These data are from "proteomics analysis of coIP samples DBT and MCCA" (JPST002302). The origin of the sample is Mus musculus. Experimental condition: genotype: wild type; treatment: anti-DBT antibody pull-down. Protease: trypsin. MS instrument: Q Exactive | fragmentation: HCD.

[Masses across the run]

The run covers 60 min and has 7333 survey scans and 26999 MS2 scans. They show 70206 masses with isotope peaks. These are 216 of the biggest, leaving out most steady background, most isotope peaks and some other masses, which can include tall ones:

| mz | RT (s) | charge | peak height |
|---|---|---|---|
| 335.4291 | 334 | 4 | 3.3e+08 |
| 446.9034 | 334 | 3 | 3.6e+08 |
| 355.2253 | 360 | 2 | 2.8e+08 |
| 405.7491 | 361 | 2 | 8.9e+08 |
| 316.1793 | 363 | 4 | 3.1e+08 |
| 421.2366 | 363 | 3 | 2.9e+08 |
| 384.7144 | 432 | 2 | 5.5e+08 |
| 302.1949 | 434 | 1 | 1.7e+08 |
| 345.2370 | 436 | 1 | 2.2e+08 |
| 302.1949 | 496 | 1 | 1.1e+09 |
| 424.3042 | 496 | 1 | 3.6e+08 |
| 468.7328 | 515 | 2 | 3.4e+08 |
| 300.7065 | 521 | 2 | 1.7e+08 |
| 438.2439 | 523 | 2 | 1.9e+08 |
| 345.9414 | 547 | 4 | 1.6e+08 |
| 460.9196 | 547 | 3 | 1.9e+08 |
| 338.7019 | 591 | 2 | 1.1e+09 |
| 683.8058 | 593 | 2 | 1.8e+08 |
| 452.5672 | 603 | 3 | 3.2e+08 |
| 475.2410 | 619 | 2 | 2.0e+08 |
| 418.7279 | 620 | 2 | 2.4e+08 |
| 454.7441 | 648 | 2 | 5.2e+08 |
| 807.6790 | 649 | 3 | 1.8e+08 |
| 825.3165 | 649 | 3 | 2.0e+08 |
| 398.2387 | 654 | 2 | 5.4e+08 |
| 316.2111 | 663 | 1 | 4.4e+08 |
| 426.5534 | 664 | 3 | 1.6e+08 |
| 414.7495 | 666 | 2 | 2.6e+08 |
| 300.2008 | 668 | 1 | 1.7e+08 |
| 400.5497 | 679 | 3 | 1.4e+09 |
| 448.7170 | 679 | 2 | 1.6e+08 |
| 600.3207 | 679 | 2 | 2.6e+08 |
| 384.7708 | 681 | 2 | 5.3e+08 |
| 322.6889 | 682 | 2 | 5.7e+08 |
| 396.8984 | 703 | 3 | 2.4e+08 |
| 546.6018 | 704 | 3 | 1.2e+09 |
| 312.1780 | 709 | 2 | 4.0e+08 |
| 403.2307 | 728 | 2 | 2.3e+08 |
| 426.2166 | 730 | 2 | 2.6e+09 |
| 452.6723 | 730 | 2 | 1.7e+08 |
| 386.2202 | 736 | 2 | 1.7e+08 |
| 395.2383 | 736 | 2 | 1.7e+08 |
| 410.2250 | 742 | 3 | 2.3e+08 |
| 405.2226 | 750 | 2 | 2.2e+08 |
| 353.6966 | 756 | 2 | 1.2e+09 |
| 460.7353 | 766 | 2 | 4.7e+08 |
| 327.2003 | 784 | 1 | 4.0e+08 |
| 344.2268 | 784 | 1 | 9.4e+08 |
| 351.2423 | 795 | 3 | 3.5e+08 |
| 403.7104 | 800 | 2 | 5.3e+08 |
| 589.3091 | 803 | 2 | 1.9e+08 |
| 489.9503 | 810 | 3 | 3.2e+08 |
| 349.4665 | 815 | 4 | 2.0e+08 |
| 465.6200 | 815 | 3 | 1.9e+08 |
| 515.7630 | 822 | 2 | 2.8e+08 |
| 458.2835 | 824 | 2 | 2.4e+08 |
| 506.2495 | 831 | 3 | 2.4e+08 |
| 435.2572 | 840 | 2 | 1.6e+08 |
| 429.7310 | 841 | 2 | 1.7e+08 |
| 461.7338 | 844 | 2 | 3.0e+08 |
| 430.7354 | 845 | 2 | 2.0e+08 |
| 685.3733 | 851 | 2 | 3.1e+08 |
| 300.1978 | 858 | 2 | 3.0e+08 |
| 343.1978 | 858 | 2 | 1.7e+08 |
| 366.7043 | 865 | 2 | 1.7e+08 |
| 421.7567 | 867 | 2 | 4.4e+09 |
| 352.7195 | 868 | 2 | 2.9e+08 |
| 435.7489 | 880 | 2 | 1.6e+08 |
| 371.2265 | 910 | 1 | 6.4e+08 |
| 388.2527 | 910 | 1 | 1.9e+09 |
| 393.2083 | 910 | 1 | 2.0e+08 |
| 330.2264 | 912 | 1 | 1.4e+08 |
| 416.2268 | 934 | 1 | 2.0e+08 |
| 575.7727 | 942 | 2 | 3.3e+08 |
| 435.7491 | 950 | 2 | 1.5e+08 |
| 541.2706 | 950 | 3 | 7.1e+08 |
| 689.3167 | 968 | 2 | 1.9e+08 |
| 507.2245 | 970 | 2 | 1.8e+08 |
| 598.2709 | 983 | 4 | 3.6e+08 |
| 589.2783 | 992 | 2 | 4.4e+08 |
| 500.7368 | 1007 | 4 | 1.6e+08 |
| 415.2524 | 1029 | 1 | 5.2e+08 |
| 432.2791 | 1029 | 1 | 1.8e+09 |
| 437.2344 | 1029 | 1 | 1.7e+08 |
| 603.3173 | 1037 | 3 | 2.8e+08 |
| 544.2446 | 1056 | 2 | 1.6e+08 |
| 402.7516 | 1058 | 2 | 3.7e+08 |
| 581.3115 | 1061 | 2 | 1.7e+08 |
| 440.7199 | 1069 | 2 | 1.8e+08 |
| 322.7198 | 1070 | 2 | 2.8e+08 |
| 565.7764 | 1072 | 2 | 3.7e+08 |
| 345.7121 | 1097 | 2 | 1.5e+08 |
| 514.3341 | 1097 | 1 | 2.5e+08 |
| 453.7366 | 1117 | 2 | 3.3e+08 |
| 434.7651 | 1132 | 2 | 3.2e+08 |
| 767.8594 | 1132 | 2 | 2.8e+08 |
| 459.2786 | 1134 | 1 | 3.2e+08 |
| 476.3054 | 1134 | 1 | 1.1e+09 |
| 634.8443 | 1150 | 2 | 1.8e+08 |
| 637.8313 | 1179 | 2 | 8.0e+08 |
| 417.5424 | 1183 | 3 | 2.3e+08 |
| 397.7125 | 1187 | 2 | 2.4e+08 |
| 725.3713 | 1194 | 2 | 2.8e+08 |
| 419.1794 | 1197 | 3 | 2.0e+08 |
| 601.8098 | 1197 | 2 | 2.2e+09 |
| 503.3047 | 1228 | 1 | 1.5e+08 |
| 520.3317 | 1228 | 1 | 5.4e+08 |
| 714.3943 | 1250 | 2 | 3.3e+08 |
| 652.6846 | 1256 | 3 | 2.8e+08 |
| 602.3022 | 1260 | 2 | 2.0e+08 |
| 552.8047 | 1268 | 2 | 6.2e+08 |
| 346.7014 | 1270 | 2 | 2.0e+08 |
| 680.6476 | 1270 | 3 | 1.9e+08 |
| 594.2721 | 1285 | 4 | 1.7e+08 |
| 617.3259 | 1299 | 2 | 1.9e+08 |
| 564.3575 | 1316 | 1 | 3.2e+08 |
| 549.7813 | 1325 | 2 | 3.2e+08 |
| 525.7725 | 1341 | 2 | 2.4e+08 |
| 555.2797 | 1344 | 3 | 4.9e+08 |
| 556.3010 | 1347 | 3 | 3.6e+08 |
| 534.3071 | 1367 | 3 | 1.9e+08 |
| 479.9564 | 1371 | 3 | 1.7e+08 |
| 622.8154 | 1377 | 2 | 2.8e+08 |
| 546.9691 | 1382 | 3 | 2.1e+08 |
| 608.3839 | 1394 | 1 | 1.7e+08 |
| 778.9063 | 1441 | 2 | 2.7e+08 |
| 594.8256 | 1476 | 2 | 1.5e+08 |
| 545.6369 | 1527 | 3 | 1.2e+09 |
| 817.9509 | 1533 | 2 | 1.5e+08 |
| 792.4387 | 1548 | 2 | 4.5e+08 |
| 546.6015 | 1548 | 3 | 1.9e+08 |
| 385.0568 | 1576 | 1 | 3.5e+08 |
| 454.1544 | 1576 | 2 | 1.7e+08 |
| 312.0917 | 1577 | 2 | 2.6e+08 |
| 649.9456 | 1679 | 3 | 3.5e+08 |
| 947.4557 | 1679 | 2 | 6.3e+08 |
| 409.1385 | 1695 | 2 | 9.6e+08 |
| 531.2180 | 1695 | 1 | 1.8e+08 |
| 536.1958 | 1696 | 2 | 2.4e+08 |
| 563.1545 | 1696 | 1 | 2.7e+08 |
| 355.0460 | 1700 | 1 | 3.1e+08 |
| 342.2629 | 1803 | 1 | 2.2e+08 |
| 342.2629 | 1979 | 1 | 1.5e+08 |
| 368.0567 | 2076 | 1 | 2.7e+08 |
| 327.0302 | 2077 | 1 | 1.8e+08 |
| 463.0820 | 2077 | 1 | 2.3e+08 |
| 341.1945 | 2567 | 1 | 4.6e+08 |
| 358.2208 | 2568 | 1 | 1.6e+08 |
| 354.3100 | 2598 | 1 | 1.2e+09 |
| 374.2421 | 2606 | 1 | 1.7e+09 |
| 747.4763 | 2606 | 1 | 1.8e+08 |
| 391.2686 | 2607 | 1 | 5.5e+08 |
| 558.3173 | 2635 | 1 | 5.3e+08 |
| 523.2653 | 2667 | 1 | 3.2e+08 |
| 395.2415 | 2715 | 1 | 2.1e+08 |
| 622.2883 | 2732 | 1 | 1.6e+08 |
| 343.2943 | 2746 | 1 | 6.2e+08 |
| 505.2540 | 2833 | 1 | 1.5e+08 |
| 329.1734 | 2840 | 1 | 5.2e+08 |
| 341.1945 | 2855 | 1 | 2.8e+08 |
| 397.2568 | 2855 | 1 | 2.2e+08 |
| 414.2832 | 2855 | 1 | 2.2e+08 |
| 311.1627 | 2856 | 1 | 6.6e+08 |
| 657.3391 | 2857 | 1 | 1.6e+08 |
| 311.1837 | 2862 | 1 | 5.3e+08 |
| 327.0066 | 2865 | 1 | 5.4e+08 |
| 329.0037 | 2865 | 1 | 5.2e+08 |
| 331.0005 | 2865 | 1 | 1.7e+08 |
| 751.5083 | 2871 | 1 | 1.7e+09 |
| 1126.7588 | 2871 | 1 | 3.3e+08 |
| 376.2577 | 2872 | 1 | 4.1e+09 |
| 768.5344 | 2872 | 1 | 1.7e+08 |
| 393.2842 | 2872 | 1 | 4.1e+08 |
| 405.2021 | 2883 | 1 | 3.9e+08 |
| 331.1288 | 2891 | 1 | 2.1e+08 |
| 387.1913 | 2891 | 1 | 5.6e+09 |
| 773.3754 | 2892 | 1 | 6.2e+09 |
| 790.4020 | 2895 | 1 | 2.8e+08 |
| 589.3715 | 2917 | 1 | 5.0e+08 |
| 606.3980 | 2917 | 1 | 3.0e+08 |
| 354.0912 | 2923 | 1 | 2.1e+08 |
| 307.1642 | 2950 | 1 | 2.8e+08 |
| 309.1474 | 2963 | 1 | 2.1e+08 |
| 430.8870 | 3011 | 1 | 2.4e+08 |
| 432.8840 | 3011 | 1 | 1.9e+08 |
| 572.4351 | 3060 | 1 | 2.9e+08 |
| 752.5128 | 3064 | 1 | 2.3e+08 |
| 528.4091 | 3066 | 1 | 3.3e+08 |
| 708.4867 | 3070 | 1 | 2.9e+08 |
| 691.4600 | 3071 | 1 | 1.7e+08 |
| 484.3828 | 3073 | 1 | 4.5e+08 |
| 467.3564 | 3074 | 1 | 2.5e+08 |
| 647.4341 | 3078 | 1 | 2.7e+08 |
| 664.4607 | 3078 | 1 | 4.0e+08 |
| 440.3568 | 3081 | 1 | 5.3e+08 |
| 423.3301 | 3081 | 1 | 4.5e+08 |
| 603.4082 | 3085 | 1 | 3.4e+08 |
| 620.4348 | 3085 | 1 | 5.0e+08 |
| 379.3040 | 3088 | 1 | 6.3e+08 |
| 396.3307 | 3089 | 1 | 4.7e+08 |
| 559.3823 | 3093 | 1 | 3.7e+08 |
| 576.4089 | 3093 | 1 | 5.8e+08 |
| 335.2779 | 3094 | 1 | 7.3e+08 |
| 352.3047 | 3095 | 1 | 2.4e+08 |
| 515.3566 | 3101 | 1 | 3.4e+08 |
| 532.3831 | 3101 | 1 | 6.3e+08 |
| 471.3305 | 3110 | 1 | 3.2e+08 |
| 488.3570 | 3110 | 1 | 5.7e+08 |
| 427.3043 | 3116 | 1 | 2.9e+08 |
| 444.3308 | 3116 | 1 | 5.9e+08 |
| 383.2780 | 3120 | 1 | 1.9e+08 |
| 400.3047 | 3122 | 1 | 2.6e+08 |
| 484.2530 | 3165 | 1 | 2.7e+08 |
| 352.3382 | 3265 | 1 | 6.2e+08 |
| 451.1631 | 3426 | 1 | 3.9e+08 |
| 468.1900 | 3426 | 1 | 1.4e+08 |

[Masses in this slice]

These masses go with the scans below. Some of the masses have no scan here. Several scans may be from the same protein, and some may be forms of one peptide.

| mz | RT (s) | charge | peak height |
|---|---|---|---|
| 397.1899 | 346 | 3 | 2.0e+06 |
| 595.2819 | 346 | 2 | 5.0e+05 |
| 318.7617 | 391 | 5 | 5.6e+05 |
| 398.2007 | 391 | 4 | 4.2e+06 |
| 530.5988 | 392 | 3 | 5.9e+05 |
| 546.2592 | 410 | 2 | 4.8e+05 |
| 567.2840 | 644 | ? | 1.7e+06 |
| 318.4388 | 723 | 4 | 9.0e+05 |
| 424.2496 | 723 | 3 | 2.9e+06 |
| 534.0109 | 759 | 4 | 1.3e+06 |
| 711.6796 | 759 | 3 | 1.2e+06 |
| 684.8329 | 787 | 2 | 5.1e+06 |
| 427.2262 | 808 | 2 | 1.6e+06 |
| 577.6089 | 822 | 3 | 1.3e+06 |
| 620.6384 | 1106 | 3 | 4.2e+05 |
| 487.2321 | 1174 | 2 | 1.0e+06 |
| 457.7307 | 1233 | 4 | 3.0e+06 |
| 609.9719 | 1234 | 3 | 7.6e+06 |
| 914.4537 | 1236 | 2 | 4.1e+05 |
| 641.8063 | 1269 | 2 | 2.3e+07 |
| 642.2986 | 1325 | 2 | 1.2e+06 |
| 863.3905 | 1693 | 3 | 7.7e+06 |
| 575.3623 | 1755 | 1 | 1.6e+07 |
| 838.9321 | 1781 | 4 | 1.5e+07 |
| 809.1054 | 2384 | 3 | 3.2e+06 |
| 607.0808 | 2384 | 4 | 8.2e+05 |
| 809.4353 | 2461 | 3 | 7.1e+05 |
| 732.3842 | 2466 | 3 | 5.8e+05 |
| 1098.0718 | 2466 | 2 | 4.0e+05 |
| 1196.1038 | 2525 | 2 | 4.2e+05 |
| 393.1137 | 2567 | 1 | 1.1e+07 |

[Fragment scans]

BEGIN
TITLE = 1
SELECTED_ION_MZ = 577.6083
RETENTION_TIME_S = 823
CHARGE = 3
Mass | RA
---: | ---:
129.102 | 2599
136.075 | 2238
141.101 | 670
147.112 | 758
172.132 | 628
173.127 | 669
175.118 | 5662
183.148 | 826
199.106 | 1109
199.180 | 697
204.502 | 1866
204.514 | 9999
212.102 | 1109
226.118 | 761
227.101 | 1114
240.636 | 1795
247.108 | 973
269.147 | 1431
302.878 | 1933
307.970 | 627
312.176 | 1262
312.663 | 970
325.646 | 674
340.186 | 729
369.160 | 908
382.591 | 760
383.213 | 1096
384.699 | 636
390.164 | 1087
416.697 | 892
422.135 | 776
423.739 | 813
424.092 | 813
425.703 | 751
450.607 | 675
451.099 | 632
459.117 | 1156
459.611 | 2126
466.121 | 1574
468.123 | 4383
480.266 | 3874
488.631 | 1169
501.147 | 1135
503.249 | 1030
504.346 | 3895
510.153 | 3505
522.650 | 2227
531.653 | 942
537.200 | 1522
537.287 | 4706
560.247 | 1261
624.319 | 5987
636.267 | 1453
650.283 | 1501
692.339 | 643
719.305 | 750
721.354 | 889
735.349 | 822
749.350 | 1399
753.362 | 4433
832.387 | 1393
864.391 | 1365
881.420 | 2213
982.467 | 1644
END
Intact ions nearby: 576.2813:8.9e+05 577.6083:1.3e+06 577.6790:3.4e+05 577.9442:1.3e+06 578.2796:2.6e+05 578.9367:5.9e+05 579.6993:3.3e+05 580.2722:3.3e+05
First choice: LPEYM[Oxidation]VTQESGPAHR
P(correct): 98%
Other possibilities: -
What each peak is: 136.075 (imm. Y); 175.118 (y(1)); 183.148 (a(2)); 199.106 (int. PE-CO); 226.118 (int. GPA); 227.101 (int. PE); 240.636 (y(4)²⁺); 269.147 (y(5)²⁺); 312.176 (y(2)); 312.663 (y(6)²⁺); 340.186 (b(3)); 383.213 (y(3)); 390.164 (int. PEY); 480.266 (y(4)); 503.249 (b(4)); 537.200 (int. PEYM[Oxidation]); 537.287 (y(5)); 624.319 (y(6)); 636.267 (int. PEYM[Oxidation]V); 650.283 (b(5)); 721.354 (a(6)); 735.349 (y(7)-H2O); 749.350 (b(6)); 753.362 (y(7)); 832.387 (b(7)-H2O); 864.391 (y(8)-NH3); 881.420 (y(8)); 982.467 (y(9))

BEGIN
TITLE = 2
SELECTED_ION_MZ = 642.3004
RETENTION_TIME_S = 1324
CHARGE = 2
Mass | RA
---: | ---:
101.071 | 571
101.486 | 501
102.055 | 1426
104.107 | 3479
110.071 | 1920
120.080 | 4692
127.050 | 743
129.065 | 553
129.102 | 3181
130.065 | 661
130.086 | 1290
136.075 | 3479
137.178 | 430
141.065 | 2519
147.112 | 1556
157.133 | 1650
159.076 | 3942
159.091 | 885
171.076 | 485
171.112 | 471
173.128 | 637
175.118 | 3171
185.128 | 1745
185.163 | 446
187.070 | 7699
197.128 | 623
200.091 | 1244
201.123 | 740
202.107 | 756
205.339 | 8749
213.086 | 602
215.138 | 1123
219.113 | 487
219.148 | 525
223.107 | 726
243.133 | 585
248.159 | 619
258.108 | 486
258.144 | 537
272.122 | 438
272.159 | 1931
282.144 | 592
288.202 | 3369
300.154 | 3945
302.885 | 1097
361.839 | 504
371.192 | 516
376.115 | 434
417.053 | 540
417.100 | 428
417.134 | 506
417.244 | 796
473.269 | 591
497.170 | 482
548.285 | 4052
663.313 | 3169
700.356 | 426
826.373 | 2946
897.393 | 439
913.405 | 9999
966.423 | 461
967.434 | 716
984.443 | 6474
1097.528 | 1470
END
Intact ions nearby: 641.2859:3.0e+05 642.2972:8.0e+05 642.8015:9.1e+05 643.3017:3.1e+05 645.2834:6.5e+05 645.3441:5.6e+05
First choice: GELASYDMQ[Deamidated]LR
P(correct): 99%
Other possibilities: -
What each peak is: 102.055 (imm. E); 136.075 (imm. Y); 157.133 (int. LA-CO); 159.076 (a(2)); 175.118 (y(1)); 185.128 (int. LA); 187.070 (b(2)); 215.138 (int. EL-CO); 243.133 (int. EL); 272.159 (a(3)); 282.144 (b(3)-H2O); 288.202 (y(2)); 300.154 (b(3)); 371.192 (b(4)); 376.115 (int. DMQ[Deamidated]); 417.244 (y(3)); 497.170 (int. SYDM); 548.285 (y(4)); 663.313 (y(5)); 826.373 (y(6)); 913.405 (y(7)); 966.423 (y(8)-H2O); 984.443 (y(8)); 1097.528 (y(9))

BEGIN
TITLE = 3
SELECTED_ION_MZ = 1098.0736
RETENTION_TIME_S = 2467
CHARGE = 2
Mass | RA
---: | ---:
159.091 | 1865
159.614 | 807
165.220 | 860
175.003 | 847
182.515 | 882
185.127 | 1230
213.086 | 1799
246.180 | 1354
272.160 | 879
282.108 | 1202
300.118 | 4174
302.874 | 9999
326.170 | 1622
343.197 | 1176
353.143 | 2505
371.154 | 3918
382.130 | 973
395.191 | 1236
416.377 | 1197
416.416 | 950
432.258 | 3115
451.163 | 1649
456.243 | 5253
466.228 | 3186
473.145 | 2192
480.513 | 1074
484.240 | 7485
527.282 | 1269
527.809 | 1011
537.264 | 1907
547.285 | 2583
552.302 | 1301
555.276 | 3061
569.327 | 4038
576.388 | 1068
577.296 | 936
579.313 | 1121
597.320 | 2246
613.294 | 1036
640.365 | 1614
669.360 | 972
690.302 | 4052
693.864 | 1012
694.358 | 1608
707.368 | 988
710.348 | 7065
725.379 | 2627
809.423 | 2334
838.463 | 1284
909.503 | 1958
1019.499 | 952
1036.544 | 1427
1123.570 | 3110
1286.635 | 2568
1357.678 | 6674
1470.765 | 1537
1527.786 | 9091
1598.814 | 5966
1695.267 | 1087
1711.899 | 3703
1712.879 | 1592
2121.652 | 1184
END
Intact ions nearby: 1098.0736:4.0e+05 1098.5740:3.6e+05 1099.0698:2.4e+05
First choice: LPDSALAGLAYSNLVYDWVK
P(correct): 99%
Other possibilities: -
What each peak is: 159.091 (imm. W); 185.127 (int. AL); 213.086 (int. PD); 246.180 (y(2)); 272.160 (int. SAL); 282.108 (int. PDS-H2O); 300.118 (int. PDS); 326.170 (b(3)); 343.197 (int. SALA); 371.154 (int. PDSA); 395.191 (b(4)-H2O); 432.258 (y(3)); 456.243 (a(5)); 466.228 (b(5)-H2O); 484.240 (b(5)); 547.285 (y(4)); 555.276 (int. PDSALA); 569.327 (a(6)); 579.313 (b(6)-H2O); 597.320 (b(6)); 707.368 (b(8)-H2O); 710.348 (y(5)); 725.379 (b(8)); 809.423 (y(6)); 838.463 (b(9)); 909.503 (b(10)); 1036.544 (y(8)); 1123.570 (y(9)); 1286.635 (y(10)); 1357.678 (y(11)); 1470.765 (y(12)); 1527.786 (y(13)); 1598.814 (y(14)); 1711.899 (y(15))

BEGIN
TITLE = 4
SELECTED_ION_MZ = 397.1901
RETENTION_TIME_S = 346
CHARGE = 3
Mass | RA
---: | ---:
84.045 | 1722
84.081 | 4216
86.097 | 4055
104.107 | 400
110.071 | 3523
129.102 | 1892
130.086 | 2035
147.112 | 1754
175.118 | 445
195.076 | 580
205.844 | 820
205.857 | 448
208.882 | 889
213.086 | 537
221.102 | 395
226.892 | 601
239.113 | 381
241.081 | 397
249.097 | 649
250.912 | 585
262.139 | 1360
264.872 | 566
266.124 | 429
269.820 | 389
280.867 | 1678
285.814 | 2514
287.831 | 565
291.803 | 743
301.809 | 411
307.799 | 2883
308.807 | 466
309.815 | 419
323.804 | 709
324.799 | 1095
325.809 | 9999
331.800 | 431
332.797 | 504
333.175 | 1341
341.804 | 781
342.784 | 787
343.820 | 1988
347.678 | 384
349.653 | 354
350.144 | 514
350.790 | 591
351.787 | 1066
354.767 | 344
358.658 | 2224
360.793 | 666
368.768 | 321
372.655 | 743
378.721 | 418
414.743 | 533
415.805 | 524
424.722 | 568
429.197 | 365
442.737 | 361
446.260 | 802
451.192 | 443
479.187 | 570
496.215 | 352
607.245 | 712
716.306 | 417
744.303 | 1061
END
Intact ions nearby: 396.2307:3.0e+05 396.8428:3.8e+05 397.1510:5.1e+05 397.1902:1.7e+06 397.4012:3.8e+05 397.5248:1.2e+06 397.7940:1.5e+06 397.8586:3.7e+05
First choice: [Gln->pyro-Glu]-QETHQHLADK
P(correct): 99%
Other possibilities: -
What each peak is: 84.045 (a(1)); 84.081 (imm. K-NH3); 86.097 (imm. L/I); 110.071 (imm. H); 129.102 (y(1)-H2O); 130.086 (y(1)-NH3); 147.112 (y(1)); 213.086 (a(2)); 241.081 (b(2)); 262.139 (y(2)); 333.175 (y(3)); 347.678 (y(6)-NH3²⁺); 372.655 (b(6)²⁺); 424.722 (y(7)²⁺); 429.197 (b(7)²⁺); 446.260 (y(4)); 451.192 (a(4)); 479.187 (b(4)); 496.215 (int. ETHQ); 607.245 (b(5)); 716.306 (a(6)); 744.303 (b(6))

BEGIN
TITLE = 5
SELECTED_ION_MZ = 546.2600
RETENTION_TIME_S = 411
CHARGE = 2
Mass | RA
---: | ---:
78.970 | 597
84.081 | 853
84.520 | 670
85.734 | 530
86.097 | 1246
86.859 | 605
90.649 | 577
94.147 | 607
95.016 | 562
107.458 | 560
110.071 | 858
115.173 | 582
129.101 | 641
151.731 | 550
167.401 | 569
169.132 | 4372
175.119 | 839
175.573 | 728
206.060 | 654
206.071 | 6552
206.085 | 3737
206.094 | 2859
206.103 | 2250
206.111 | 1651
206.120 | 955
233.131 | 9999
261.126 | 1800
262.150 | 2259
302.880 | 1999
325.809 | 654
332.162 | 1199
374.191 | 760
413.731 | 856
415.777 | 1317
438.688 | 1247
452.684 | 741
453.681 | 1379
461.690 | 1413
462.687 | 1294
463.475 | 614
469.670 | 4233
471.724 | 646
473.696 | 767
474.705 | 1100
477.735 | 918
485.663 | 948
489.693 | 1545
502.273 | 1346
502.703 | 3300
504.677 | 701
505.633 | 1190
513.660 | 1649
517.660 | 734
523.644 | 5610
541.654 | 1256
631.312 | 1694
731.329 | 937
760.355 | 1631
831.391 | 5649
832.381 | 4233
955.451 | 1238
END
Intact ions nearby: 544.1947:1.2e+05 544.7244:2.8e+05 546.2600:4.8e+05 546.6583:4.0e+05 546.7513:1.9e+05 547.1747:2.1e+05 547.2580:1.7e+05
First choice: M[Oxidation]IAEEAQQR
P(correct): 99%
Other possibilities: -
What each peak is: 86.097 (imm. L/I); 175.119 (y(1)); 233.131 (a(2)); 261.126 (b(2)); 332.162 (b(3)); 502.273 (y(4)); 631.312 (y(5)); 760.355 (y(6)); 831.391 (y(7))

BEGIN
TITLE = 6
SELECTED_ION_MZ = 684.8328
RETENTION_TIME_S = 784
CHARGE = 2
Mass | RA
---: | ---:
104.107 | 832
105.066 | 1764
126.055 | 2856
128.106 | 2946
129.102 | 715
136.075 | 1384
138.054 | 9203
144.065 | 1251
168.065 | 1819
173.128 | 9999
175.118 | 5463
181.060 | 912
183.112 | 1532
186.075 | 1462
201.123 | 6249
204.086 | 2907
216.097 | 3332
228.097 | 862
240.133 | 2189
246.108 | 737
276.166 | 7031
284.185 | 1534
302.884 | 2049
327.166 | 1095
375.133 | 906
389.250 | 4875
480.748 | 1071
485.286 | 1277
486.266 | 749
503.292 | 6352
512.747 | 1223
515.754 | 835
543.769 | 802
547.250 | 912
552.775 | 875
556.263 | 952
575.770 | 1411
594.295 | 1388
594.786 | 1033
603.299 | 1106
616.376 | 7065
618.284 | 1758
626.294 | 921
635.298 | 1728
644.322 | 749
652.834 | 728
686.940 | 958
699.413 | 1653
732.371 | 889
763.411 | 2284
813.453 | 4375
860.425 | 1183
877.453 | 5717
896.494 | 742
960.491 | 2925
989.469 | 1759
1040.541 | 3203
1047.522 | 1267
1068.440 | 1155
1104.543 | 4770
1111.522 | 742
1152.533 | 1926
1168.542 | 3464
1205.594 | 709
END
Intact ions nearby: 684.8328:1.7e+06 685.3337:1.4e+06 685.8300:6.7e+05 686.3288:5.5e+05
First choice: VTGSM[Oxidation]NM[Oxidation]LNLTR
P(correct): 99%
Other possibilities: -
What each peak is: 173.128 (a(2)); 175.118 (y(1)); 183.112 (b(2)-H2O); 201.123 (b(2)); 228.097 (int. TGS-H2O); 240.133 (b(3)-H2O); 246.108 (int. TGS); 276.166 (y(2)); 327.166 (b(4)-H2O); 389.250 (y(3)); 480.748 (y(8)-CH4SO²⁺); 485.286 (y(4)-H2O); 486.266 (y(4)-NH3); 503.292 (y(4)); 512.747 (y(8)²⁺); 556.263 (y(9)²⁺); 575.770 (y(10)-H2O²⁺); 603.299 (y(11)-CH4SO²⁺); 616.376 (y(5)); 626.294 (y(11)-H2O²⁺); 635.298 (y(11)²⁺); 652.834 (p-CH4SO²⁺); 699.413 (y(6)-CH4SO); 763.411 (y(6)); 813.453 (y(7)-CH4SO); 860.425 (y(7)-NH3); 877.453 (y(7)); 960.491 (y(8)-CH4SO); 1047.522 (y(9)-CH4SO); 1104.543 (y(10)-CH4SO); 1111.522 (y(9)); 1168.542 (y(10)); 1205.594 (y(11)-CH4SO)

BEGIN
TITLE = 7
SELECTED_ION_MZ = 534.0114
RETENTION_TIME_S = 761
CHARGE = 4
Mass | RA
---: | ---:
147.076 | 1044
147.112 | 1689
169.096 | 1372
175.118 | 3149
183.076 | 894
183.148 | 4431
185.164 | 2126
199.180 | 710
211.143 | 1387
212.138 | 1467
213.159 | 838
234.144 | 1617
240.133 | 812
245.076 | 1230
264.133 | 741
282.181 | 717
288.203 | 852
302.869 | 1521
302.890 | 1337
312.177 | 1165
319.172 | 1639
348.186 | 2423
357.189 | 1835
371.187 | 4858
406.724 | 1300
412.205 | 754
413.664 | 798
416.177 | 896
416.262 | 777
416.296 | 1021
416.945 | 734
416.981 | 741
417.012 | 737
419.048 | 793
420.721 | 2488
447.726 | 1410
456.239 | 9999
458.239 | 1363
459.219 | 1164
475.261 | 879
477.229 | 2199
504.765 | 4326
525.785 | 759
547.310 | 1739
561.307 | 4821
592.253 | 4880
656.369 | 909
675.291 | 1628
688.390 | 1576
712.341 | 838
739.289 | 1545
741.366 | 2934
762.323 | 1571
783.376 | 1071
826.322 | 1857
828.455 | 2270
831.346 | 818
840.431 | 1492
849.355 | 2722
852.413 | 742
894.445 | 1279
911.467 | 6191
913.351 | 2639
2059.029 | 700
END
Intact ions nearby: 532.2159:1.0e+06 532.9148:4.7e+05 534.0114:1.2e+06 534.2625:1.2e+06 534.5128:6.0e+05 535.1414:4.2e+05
First choice: KFAQEHVAPLVSSM[Oxidation]DENSK
P(correct): 99%
Other possibilities: -
What each peak is: 147.112 (y(1)); 169.096 (int. AP); 183.148 (int. PL-CO); 185.164 (int. LV-CO); 211.143 (int. PL); 213.159 (int. LV); 234.144 (y(2)); 245.076 (int. DE); 282.181 (int. APL); 348.186 (y(3)); 371.187 (b(6)²⁺); 412.205 (b(7)-NH3²⁺); 413.664 (y(7)²⁺); 420.721 (b(7)²⁺); 447.726 (b(8)-NH3²⁺); 456.239 (b(8)²⁺); 458.239 (b(4)-NH3); 459.219 (y(4)-H2O); 475.261 (b(4)); 477.229 (y(4)); 504.765 (b(9)²⁺); 561.307 (b(10)²⁺); 592.253 (y(5)); 675.291 (y(6)-CH4SO); 739.289 (y(6)); 741.366 (b(6)); 762.323 (y(7)-CH4SO); 826.322 (y(7)); 840.431 (b(7)); 849.355 (y(8)-CH4SO); 894.445 (b(8)-NH3); 911.467 (b(8)); 913.351 (y(8))

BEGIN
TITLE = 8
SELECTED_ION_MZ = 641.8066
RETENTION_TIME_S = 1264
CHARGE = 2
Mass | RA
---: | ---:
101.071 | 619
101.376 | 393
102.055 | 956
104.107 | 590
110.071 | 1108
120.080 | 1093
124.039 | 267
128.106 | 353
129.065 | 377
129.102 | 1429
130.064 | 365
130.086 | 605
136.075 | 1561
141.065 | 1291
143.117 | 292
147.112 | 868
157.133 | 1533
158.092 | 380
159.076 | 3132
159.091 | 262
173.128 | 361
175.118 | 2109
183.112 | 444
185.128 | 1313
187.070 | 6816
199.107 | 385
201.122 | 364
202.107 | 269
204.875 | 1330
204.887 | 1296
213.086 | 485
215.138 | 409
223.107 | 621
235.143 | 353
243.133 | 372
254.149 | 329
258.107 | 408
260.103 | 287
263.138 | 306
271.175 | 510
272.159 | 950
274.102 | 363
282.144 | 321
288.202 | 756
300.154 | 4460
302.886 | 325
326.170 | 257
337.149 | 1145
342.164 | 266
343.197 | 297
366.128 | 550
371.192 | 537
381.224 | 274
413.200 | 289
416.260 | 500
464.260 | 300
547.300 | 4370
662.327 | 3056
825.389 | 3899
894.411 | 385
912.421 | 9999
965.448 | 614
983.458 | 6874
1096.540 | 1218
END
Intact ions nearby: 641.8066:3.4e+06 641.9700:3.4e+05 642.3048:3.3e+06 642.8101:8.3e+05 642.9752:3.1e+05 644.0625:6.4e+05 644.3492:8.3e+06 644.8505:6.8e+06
Relative to scan 2, the neutral mass is about 0.99 Da lighter. Recurring here: that scan's b(2), b(3), b(4), y(1) and y(2). Shifted by that mass: that scan's y(3) to 416.260, y(4) to 547.300, y(5) to 662.327, y(6) to 825.389, y(7) to 912.421.
First choice: GELASYDMQLR
P(correct): 99%
Other possibilities: -
What each peak is: 101.071 (imm. Q); 102.055 (imm. E); 136.075 (imm. Y); 157.133 (int. LA-CO); 158.092 (y(1)-NH3); 159.076 (a(2)); 175.118 (y(1)); 185.128 (int. LA); 187.070 (b(2)); 215.138 (int. EL-CO); 243.133 (int. EL); 260.103 (int. MQ); 271.175 (y(2)-NH3); 272.159 (a(3)); 282.144 (b(3)-H2O); 288.202 (y(2)); 300.154 (b(3)); 343.197 (a(4)); 366.128 (int. SYD); 371.192 (b(4)); 413.200 (y(6)²⁺); 416.260 (y(3)); 547.300 (y(4)); 662.327 (y(5)); 825.389 (y(6)); 894.411 (y(7)-H2O); 912.421 (y(7)); 965.448 (y(8)-H2O); 983.458 (y(8)); 1096.540 (y(9))

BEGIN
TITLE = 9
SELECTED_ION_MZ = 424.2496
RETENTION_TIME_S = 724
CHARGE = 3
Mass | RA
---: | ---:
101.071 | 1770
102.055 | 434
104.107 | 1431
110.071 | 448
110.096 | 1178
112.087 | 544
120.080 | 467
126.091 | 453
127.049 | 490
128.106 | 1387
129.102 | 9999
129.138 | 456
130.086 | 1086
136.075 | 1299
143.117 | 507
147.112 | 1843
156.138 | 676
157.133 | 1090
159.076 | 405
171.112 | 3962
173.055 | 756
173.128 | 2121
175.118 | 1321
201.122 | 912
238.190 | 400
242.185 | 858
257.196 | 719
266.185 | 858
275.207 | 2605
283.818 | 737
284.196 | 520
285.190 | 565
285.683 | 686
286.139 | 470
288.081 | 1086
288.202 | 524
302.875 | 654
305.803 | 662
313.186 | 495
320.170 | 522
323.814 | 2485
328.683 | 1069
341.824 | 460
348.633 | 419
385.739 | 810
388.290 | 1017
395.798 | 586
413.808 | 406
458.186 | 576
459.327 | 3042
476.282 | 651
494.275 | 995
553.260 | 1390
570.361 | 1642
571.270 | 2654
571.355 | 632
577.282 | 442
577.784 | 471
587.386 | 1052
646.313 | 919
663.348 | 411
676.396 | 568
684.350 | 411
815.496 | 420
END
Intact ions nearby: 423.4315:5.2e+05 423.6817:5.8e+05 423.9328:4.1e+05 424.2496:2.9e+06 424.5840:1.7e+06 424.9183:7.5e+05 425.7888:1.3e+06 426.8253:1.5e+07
First choice: QVVEDLLKAGAK
P(correct): 90%
Other possibilities: -
What each peak is: 101.071 (a(1)); 102.055 (imm. E); 129.102 (y(1)-H2O); 130.086 (y(1)-NH3); 147.112 (y(1)); 201.122 (y(2)-NH3); 285.683 (y(6)-NH3²⁺); 553.260 (b(5)-H2O); 570.361 (y(6)-NH3); 571.270 (b(5)); 587.386 (y(6)); 684.350 (b(6)); 815.496 (y(8))

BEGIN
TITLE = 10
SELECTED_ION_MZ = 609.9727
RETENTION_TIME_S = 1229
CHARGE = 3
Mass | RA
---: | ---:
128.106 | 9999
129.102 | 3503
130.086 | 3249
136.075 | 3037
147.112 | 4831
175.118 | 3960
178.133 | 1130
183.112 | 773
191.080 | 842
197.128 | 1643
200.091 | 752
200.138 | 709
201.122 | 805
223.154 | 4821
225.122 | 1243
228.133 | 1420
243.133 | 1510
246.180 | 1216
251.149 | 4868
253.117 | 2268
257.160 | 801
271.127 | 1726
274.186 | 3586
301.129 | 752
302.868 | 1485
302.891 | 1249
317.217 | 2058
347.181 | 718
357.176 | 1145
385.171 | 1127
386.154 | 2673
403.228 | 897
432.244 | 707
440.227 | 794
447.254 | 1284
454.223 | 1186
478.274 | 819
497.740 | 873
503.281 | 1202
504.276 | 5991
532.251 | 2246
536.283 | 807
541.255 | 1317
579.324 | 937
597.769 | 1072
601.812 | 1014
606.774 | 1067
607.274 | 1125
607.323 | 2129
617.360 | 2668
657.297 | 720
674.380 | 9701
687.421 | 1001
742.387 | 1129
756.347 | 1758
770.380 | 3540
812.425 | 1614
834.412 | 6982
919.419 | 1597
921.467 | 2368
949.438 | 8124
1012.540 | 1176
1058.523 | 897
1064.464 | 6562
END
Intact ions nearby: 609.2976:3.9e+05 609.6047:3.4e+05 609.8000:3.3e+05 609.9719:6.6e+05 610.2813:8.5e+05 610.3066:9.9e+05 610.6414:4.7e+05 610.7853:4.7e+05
First choice: HLNLEYHSSMIADAVK
P(correct): 99%
Other possibilities: -
What each peak is: 129.102 (y(1)-H2O); 130.086 (y(1)-NH3); 136.075 (imm. Y); 147.112 (y(1)); 223.154 (a(2)); 246.180 (y(2)); 251.149 (b(2)); 317.217 (y(3)); 347.181 (b(3)-H2O); 357.176 (int. NLE); 432.244 (y(4)); 454.223 (b(7)²⁺); 478.274 (b(4)); 497.740 (b(8)²⁺); 503.281 (y(5)); 532.251 (b(9)-H2O²⁺); 541.255 (b(9)²⁺); 579.324 (a(5)); 597.769 (b(10)-H2O²⁺); 606.774 (b(10)²⁺); 607.274 (b(10)²⁺ 13C); 607.323 (b(5)); 742.387 (a(6)); 756.347 (b(13)²⁺); 770.380 (b(6)); 921.467 (y(9)); 1058.523 (y(10))

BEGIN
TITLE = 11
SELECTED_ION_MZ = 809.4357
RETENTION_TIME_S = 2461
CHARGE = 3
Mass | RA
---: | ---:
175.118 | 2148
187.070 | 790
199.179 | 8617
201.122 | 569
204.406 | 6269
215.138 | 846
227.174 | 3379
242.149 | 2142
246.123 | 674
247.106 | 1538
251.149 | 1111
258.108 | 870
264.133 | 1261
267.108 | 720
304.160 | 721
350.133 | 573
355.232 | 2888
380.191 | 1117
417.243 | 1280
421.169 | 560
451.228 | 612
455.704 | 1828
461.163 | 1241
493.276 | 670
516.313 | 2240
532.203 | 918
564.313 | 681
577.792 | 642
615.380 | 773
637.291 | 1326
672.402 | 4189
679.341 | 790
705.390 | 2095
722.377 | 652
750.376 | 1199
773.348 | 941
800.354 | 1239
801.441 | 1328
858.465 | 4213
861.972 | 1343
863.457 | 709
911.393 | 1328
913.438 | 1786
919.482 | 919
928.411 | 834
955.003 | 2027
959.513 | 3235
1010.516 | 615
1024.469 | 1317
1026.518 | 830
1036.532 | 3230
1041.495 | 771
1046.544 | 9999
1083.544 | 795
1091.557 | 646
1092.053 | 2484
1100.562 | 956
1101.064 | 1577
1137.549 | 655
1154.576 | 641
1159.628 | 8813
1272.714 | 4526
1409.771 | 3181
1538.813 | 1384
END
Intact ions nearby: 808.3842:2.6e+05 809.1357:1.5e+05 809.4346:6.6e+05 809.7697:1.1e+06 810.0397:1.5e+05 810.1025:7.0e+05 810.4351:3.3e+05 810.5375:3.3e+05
First choice: LLQYADALEHLLSTGQ[Deamidated]GVVLER
P(correct): 99%
Other possibilities: -
What each peak is: 175.118 (y(1)); 187.070 (int. AD); 199.179 (a(2)); 201.122 (int. LS); 227.174 (b(2)); 242.149 (int. LQ); 251.149 (int. HL); 258.108 (int. ADA); 267.108 (int. EH); 304.160 (y(2)); 350.133 (int. YAD); 355.232 (b(3)); 380.191 (int. LEH); 417.243 (y(3)); 421.169 (int. YADA); 451.228 (int. ALEH); 493.276 (int. LEHL); 516.313 (y(4)); 577.792 (b(10)²⁺); 615.380 (y(5)); 672.402 (y(6)); 705.390 (y(13)²⁺); 801.441 (y(7)); 858.465 (y(8)); 861.972 (y(16)²⁺); 919.482 (y(17)²⁺); 955.003 (y(18)²⁺); 959.513 (y(9)); 1036.532 (y(19)²⁺); 1046.544 (y(10)); 1091.557 (y(20)-H2O²⁺); 1092.053 (y(20)-NH3²⁺); 1100.562 (y(20)²⁺); 1101.064 (y(20)²⁺ 13C); 1137.549 (b(10)-NH3); 1154.576 (b(10)); 1159.628 (y(11)); 1272.714 (y(12)); 1409.771 (y(13)); 1538.813 (y(14))

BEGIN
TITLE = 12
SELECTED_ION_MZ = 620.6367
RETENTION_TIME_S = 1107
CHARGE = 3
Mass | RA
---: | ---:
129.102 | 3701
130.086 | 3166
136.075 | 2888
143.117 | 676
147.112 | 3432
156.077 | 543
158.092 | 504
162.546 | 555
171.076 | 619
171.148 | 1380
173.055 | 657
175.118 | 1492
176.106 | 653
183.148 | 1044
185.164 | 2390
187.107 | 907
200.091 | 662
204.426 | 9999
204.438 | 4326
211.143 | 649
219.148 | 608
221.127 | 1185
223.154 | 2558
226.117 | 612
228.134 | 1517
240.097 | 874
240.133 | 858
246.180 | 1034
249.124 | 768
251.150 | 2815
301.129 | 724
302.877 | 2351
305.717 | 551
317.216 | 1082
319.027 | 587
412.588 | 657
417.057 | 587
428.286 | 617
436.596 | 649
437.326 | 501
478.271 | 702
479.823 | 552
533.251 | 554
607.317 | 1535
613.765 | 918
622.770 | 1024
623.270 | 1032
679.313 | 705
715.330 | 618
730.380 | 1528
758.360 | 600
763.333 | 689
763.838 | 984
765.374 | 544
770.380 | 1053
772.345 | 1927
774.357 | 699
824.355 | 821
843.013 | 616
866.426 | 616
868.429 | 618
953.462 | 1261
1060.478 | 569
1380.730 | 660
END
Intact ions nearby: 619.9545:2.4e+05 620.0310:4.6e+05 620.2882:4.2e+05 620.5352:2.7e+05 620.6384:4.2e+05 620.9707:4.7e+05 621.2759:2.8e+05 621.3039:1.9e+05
Relative to scan 10, the neutral mass is about 31.99 Da heavier. Recurring here: scan 10's b(2), b(4), b(5), b(6), y(1), y(2) and y(3). Shifted by that mass, divided by the ion's charge: that scan's b(10)²⁺ to 622.770, b(13)²⁺ to 772.345, y(9) to 953.462.
First choice: HLNLEYHSSM[Dioxidation]IADAVK
P(correct): 90%
Other possibilities: -
What each peak is: 129.102 (y(1)-H2O); 130.086 (y(1)-NH3); 136.075 (imm. Y); 147.112 (y(1)); 223.154 (a(2)); 246.180 (y(2)); 251.150 (b(2)); 317.216 (y(3)); 478.271 (b(4)); 607.317 (b(5)); 613.765 (b(10)-H2O²⁺); 622.770 (b(10)²⁺); 623.270 (b(10)²⁺ 13C); 679.313 (b(11)²⁺); 763.333 (b(13)-H2O²⁺); 763.838 (b(13)-NH3²⁺); 770.380 (b(6)); 772.345 (b(13)²⁺); 866.426 (y(8)); 953.462 (y(9))

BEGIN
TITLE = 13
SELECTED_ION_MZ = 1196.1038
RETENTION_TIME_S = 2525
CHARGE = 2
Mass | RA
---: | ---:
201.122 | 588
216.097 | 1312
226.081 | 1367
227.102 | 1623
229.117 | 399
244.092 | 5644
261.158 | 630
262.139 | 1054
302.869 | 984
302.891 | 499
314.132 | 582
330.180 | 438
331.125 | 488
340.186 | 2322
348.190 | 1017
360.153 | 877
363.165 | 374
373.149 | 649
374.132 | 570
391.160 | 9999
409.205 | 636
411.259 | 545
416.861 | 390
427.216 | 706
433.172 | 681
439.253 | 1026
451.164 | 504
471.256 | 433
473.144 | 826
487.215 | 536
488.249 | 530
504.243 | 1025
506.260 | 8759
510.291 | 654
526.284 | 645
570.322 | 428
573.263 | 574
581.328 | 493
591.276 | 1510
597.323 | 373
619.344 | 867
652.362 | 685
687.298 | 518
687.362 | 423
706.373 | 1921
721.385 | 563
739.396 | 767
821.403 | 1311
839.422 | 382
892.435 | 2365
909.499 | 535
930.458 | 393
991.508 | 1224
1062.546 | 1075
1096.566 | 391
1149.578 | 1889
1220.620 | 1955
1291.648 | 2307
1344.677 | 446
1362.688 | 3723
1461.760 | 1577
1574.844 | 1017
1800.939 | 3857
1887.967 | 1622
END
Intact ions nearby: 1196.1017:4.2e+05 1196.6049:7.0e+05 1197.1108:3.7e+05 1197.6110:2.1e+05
First choice: NEFLSPELVAAASAVADSLPFDK
P(correct): 99%
Other possibilities: -
What each peak is: 201.122 (int. LS); 216.097 (a(2)); 226.081 (b(2)-H2O); 227.102 (int. PE); 244.092 (b(2)); 261.158 (int. FL); 262.139 (y(2)); 314.132 (int. SPE); 330.180 (int. FLS-H2O); 340.186 (int. PEL); 348.190 (int. FLS); 360.153 (int. PFD); 363.165 (a(3)); 373.149 (b(3)-H2O); 374.132 (b(3)-NH3); 391.160 (b(3)); 409.205 (y(3)); 427.216 (int. LSPE); 439.253 (int. PELV); 487.215 (b(4)-NH3); 488.249 (y(4)-H2O); 504.243 (b(4)); 506.260 (y(4)); 510.291 (int. PELVA); 573.263 (b(5)-H2O); 581.328 (int. PELVAA); 591.276 (b(5)); 619.344 (y(5)); 706.373 (y(6)); 821.403 (y(7)); 892.435 (y(8)); 930.458 (b(8)); 991.508 (y(9)); 1062.546 (y(10)); 1149.578 (y(11)); 1220.620 (y(12)); 1291.648 (y(13)); 1344.677 (y(14)-H2O); 1362.688 (y(14)); 1461.760 (y(15)); 1574.844 (y(16)); 1800.939 (y(18)); 1887.967 (y(19))

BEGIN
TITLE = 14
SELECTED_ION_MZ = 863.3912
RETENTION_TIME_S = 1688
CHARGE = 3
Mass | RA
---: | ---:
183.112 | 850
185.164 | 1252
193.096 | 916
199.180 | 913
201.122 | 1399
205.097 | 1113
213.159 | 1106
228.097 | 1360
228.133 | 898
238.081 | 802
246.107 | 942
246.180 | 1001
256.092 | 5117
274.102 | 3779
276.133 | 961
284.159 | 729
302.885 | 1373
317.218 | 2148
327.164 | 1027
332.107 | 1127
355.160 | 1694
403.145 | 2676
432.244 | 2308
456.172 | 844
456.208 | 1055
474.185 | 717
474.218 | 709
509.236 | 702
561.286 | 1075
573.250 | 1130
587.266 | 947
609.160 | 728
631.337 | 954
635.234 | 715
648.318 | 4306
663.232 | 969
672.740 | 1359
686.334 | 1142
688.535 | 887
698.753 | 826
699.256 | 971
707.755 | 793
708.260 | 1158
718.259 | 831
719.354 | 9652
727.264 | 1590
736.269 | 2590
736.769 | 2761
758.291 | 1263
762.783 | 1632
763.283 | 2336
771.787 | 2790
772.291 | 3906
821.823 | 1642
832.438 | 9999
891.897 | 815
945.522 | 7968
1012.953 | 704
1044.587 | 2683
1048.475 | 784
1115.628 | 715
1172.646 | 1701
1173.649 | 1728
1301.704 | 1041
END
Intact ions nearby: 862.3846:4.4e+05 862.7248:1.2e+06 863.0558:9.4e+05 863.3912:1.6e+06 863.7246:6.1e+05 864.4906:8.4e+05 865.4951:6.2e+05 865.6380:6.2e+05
First choice: ESDVVDVMEKC[Carbamidomethyl]DDGWFVGTSRR picked at isotope +1
P(correct): 40%
Other possibilities: C[Carbamidomethyl]SLC[Carbamidomethyl]NYSC[Carbamidomethyl]NQSMNLKRHM[Oxidation]LR, 15%; anything else, 45%
What each peak is for the leading candidate: 332.107 (b(3)); 648.318 (y(11)²⁺)

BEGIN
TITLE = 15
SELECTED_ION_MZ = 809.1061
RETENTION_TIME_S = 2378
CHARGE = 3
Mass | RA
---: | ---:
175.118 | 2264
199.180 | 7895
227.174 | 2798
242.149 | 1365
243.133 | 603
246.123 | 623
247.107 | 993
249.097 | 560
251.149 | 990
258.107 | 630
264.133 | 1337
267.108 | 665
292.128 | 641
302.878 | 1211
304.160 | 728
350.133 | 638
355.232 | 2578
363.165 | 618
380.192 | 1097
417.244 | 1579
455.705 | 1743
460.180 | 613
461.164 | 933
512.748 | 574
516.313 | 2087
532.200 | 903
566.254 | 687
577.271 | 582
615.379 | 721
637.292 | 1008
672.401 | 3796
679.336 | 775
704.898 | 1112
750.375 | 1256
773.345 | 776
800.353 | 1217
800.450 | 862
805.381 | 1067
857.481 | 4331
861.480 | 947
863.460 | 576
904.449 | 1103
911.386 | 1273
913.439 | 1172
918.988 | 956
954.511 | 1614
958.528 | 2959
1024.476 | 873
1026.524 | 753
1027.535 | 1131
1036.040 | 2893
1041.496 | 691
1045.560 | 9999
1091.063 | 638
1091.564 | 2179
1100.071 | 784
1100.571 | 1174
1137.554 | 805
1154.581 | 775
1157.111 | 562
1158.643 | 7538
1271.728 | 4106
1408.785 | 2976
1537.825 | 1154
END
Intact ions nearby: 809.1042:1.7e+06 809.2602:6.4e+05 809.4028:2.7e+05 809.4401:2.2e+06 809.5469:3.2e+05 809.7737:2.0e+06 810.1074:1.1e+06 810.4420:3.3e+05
Relative to scan 11, this peptide measures about 0.99 Da lighter. Shared peaks include scan 11's b(3), b(10), y(1), y(2), y(3), y(4), y(5) and y(6). Moved by the same mass: scan 11's y(8) to 857.481, y(9) to 958.528, y(10) to 1045.560, y(11) to 1158.643, y(12) to 1271.728.
First choice: LLQYADALEHLLSTGQGVVLER
P(correct): 99%
Other possibilities: -
What each peak is: 175.118 (y(1)); 199.180 (a(2)); 227.174 (b(2)); 242.149 (int. LQ); 243.133 (int. LE); 249.097 (int. EH-H2O); 251.149 (int. HL); 258.107 (int. ADA); 264.133 (int. QY-CO); 267.108 (int. EH); 292.128 (int. QY); 304.160 (y(2)); 350.133 (int. YAD); 355.232 (b(3)); 363.165 (int. QYA); 380.192 (int. LEH); 417.244 (y(3)); 516.313 (y(4)); 615.379 (y(5)); 672.401 (y(6)); 704.898 (y(13)²⁺); 857.481 (y(8)); 861.480 (y(16)²⁺); 918.988 (y(17)²⁺); 954.511 (y(18)²⁺); 958.528 (y(9)); 1036.040 (y(19)²⁺); 1045.560 (y(10)); 1091.063 (y(20)-H2O²⁺); 1091.564 (y(20)-NH3²⁺); 1100.071 (y(20)²⁺); 1100.571 (y(20)²⁺ 13C); 1137.554 (b(10)-NH3); 1154.581 (b(10)); 1158.643 (y(11)); 1271.728 (y(12)); 1408.785 (y(13)); 1537.825 (y(14))

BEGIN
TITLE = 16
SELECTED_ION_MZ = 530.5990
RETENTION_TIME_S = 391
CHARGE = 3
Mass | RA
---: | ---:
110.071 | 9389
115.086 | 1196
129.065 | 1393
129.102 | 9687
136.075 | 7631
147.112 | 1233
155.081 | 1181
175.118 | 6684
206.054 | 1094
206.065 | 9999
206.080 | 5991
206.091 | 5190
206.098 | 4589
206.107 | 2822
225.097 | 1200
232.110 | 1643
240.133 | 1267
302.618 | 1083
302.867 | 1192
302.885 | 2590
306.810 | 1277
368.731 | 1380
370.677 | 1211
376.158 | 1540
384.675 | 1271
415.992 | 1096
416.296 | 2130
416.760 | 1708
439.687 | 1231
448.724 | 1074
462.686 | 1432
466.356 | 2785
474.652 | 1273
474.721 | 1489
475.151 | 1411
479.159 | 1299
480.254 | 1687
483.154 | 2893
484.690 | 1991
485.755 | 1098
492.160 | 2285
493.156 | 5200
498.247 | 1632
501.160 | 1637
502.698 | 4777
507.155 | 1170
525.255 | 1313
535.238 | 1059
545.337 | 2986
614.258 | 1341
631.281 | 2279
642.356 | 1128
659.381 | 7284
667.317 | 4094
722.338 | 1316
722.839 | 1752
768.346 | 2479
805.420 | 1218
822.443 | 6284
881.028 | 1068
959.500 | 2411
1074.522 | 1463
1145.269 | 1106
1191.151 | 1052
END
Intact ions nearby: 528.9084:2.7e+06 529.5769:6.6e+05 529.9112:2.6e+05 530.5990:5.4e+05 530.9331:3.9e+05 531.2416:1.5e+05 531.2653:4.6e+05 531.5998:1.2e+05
First choice: KQC[Carbamidomethyl]VDHYNEIKR
P(correct): 99%
Other possibilities: -
What each peak is: 110.071 (imm. H); 136.075 (imm. Y); 175.118 (y(1)); 240.133 (b(2)-NH3); 376.158 (b(6)-NH3²⁺); 384.675 (b(6)²⁺); 416.296 (y(3)); 480.254 (y(7)²⁺); 498.247 (b(4)-H2O); 545.337 (y(4)); 614.258 (b(5)-NH3); 631.281 (b(5)); 642.356 (y(5)-NH3); 659.381 (y(5)); 667.317 (y(10)²⁺); 722.338 (y(11)-H2O²⁺); 722.839 (y(11)-NH3²⁺); 768.346 (b(6)); 805.420 (y(6)-NH3); 822.443 (y(6)); 959.500 (y(7)); 1074.522 (y(8))

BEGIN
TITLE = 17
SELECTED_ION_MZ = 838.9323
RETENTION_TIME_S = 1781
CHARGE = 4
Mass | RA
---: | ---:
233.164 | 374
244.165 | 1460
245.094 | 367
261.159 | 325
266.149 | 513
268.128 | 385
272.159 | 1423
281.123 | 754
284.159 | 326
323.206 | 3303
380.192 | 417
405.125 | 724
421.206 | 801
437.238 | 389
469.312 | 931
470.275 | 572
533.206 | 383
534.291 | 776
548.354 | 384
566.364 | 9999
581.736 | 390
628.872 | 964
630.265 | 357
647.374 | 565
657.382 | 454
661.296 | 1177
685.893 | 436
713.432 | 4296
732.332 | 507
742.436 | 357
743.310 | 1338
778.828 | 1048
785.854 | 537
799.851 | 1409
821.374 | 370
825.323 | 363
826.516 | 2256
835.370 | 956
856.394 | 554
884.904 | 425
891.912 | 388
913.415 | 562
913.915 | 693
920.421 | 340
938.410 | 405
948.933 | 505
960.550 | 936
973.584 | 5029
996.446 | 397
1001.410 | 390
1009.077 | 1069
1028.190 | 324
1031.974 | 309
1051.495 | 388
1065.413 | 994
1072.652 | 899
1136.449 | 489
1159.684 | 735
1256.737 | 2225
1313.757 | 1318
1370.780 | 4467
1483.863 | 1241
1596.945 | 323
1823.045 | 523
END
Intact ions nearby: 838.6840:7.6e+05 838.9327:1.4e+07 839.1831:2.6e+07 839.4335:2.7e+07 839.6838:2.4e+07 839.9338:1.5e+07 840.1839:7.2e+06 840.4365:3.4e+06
First choice: VESKYGPPC[Carbamidomethyl]PSC[Carbamidomethyl]PAPELLGGPSVFLFPPKPK
P(correct): 40%
Other possibilities: anything else, 60%
What each peak is: 233.164 (int. FL-CO); 244.165 (y(2)); 261.159 (int. FL); 266.149 (int. PAP); 284.159 (int. PSV); 323.206 (int. PPK); 421.206 (b(8)-NH3²⁺); 469.312 (y(4)); 470.275 (int. FPPK); 566.364 (y(5)); 628.872 (y(11)²⁺); 657.382 (y(12)²⁺); 685.893 (y(13)²⁺); 713.432 (y(6)); 742.436 (y(14)²⁺); 826.516 (y(7)); 973.584 (y(8)); 1072.652 (y(9)); 1159.684 (y(10)); 1256.737 (y(11)); 1313.757 (y(12)); 1370.780 (y(13)); 1483.863 (y(14)); 1596.945 (y(15)); 1823.045 (y(17))

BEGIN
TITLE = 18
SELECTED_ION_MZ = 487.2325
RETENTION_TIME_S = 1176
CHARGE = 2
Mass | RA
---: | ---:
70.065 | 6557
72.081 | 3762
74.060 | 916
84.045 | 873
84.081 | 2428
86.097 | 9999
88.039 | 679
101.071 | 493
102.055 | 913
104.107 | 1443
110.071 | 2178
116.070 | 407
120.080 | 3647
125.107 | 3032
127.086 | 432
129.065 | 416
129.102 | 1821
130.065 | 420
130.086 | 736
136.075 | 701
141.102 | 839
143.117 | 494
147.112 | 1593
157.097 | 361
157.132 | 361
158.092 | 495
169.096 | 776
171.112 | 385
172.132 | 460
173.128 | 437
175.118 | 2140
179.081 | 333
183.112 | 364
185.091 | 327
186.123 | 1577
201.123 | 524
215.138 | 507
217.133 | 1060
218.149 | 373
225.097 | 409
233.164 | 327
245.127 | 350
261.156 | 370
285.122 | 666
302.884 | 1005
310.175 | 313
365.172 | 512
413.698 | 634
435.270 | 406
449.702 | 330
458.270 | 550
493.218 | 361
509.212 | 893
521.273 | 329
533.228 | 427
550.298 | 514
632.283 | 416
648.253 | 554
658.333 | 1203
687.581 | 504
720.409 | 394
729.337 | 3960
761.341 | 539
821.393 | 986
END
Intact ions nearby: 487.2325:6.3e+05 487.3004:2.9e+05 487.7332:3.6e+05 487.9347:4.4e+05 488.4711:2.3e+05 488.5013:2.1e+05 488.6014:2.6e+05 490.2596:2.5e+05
First choice: FPPYYMR
P(correct): 40%
Other possibilities: anything else, 60%
What each peak is: 70.065 (imm. P); 120.080 (imm. F); 136.075 (imm. Y); 158.092 (y(1)-NH3); 175.118 (y(1)); 217.133 (a(2)); 245.127 (b(2)); 365.172 (y(5)²⁺); 413.698 (y(6)²⁺); 632.283 (y(4)); 729.337 (y(5))

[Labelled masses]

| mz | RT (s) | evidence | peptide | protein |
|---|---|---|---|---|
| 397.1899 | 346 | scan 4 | [Gln->pyro-Glu]-QETHQHLADK | Mrps5 |
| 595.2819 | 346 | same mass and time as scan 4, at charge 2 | [Gln->pyro-Glu]-QETHQHLADK | Mrps5 |
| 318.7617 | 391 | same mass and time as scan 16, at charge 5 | KQC[Carbamidomethyl]VDHYNEIKR | Ndufa10 |
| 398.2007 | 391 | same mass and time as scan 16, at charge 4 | KQC[Carbamidomethyl]VDHYNEIKR | Ndufa10 |
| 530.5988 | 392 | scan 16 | KQC[Carbamidomethyl]VDHYNEIKR | Ndufa10 |
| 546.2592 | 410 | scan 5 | M[Oxidation]IAEEAQQR | L2hgdh |
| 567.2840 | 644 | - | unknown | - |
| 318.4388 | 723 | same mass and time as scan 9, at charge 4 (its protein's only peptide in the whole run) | QVVEDLLKAGAK | Osbpl1a (rests on one peptide) |
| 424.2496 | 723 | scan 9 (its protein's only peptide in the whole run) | QVVEDLLKAGAK | Osbpl1a (rests on one peptide) |
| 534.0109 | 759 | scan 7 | KFAQEHVAPLVSSM[Oxidation]DENSK | Acadsb |
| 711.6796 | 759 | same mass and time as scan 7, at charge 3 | KFAQEHVAPLVSSM[Oxidation]DENSK | Acadsb |
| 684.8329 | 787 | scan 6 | VTGSM[Oxidation]NM[Oxidation]LNLTR | Mrps5 |
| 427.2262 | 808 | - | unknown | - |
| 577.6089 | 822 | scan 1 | LPEYM[Oxidation]VTQESGPAHR | Tarbp2 |
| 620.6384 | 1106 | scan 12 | HLNLEYHSSM[Dioxidation]IADAVK | Idh3b |
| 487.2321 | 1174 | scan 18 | FPPYYMR (only a guess) | Ybx1, if the peptide is right |
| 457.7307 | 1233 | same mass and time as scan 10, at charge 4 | HLNLEYHSSMIADAVK | Idh3b |
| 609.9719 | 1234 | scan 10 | HLNLEYHSSMIADAVK | Idh3b |
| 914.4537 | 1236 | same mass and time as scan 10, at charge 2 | HLNLEYHSSMIADAVK | Idh3b |
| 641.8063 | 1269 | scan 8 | GELASYDMQLR | Idh3b |
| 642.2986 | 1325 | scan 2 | GELASYDMQ[Deamidated]LR | Idh3b |
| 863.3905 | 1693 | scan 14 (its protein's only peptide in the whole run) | ESDVVDVMEKC[Carbamidomethyl]DDGWFVGTSRR picked at isotope +1 (only a guess) | Sorbs2, if the peptide is right (rests on one peptide) |
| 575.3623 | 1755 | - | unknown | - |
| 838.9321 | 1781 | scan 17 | VESKYGPPC[Carbamidomethyl]PSC[Carbamidomethyl]PAPELLGGPSVFLFPPKPK (only a guess) | - |
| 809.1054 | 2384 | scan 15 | LLQYADALEHLLSTGQGVVLER | Ndufa10 |
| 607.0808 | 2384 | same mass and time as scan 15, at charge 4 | LLQYADALEHLLSTGQGVVLER | Ndufa10 |
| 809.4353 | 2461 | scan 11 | LLQYADALEHLLSTGQ[Deamidated]GVVLER | Ndufa10 |
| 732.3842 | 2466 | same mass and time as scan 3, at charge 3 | LPDSALAGLAYSNLVYDWVK | Hhatl |
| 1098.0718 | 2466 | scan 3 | LPDSALAGLAYSNLVYDWVK | Hhatl |
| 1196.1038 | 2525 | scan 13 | NEFLSPELVAAASAVADSLPFDK | Mrps31 |
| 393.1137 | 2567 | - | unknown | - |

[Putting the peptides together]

- Scans 2, 8, 10 and 12: 2 peptides of Isocitrate dehydrogenase [NAD] subunit, mitochondrial (Idh3b, Q91VA7). These scans cover residues 122-132 and 334-349 of its 384 residues.
- Scans 4 and 6: 2 peptides of Small ribosomal subunit protein uS5m (Mrps5, Q99N87). These scans cover residues 338-349 and 358-367 of its 432 residues.
- Scans 11, 15 and 16: 2 peptides of NADH dehydrogenase [ubiquinone] 1 alpha subcomplex subunit 10, mitochondrial (Ndufa10, Q99LC3). These scans cover residues 140-161 and 181-192 of its 355 residues.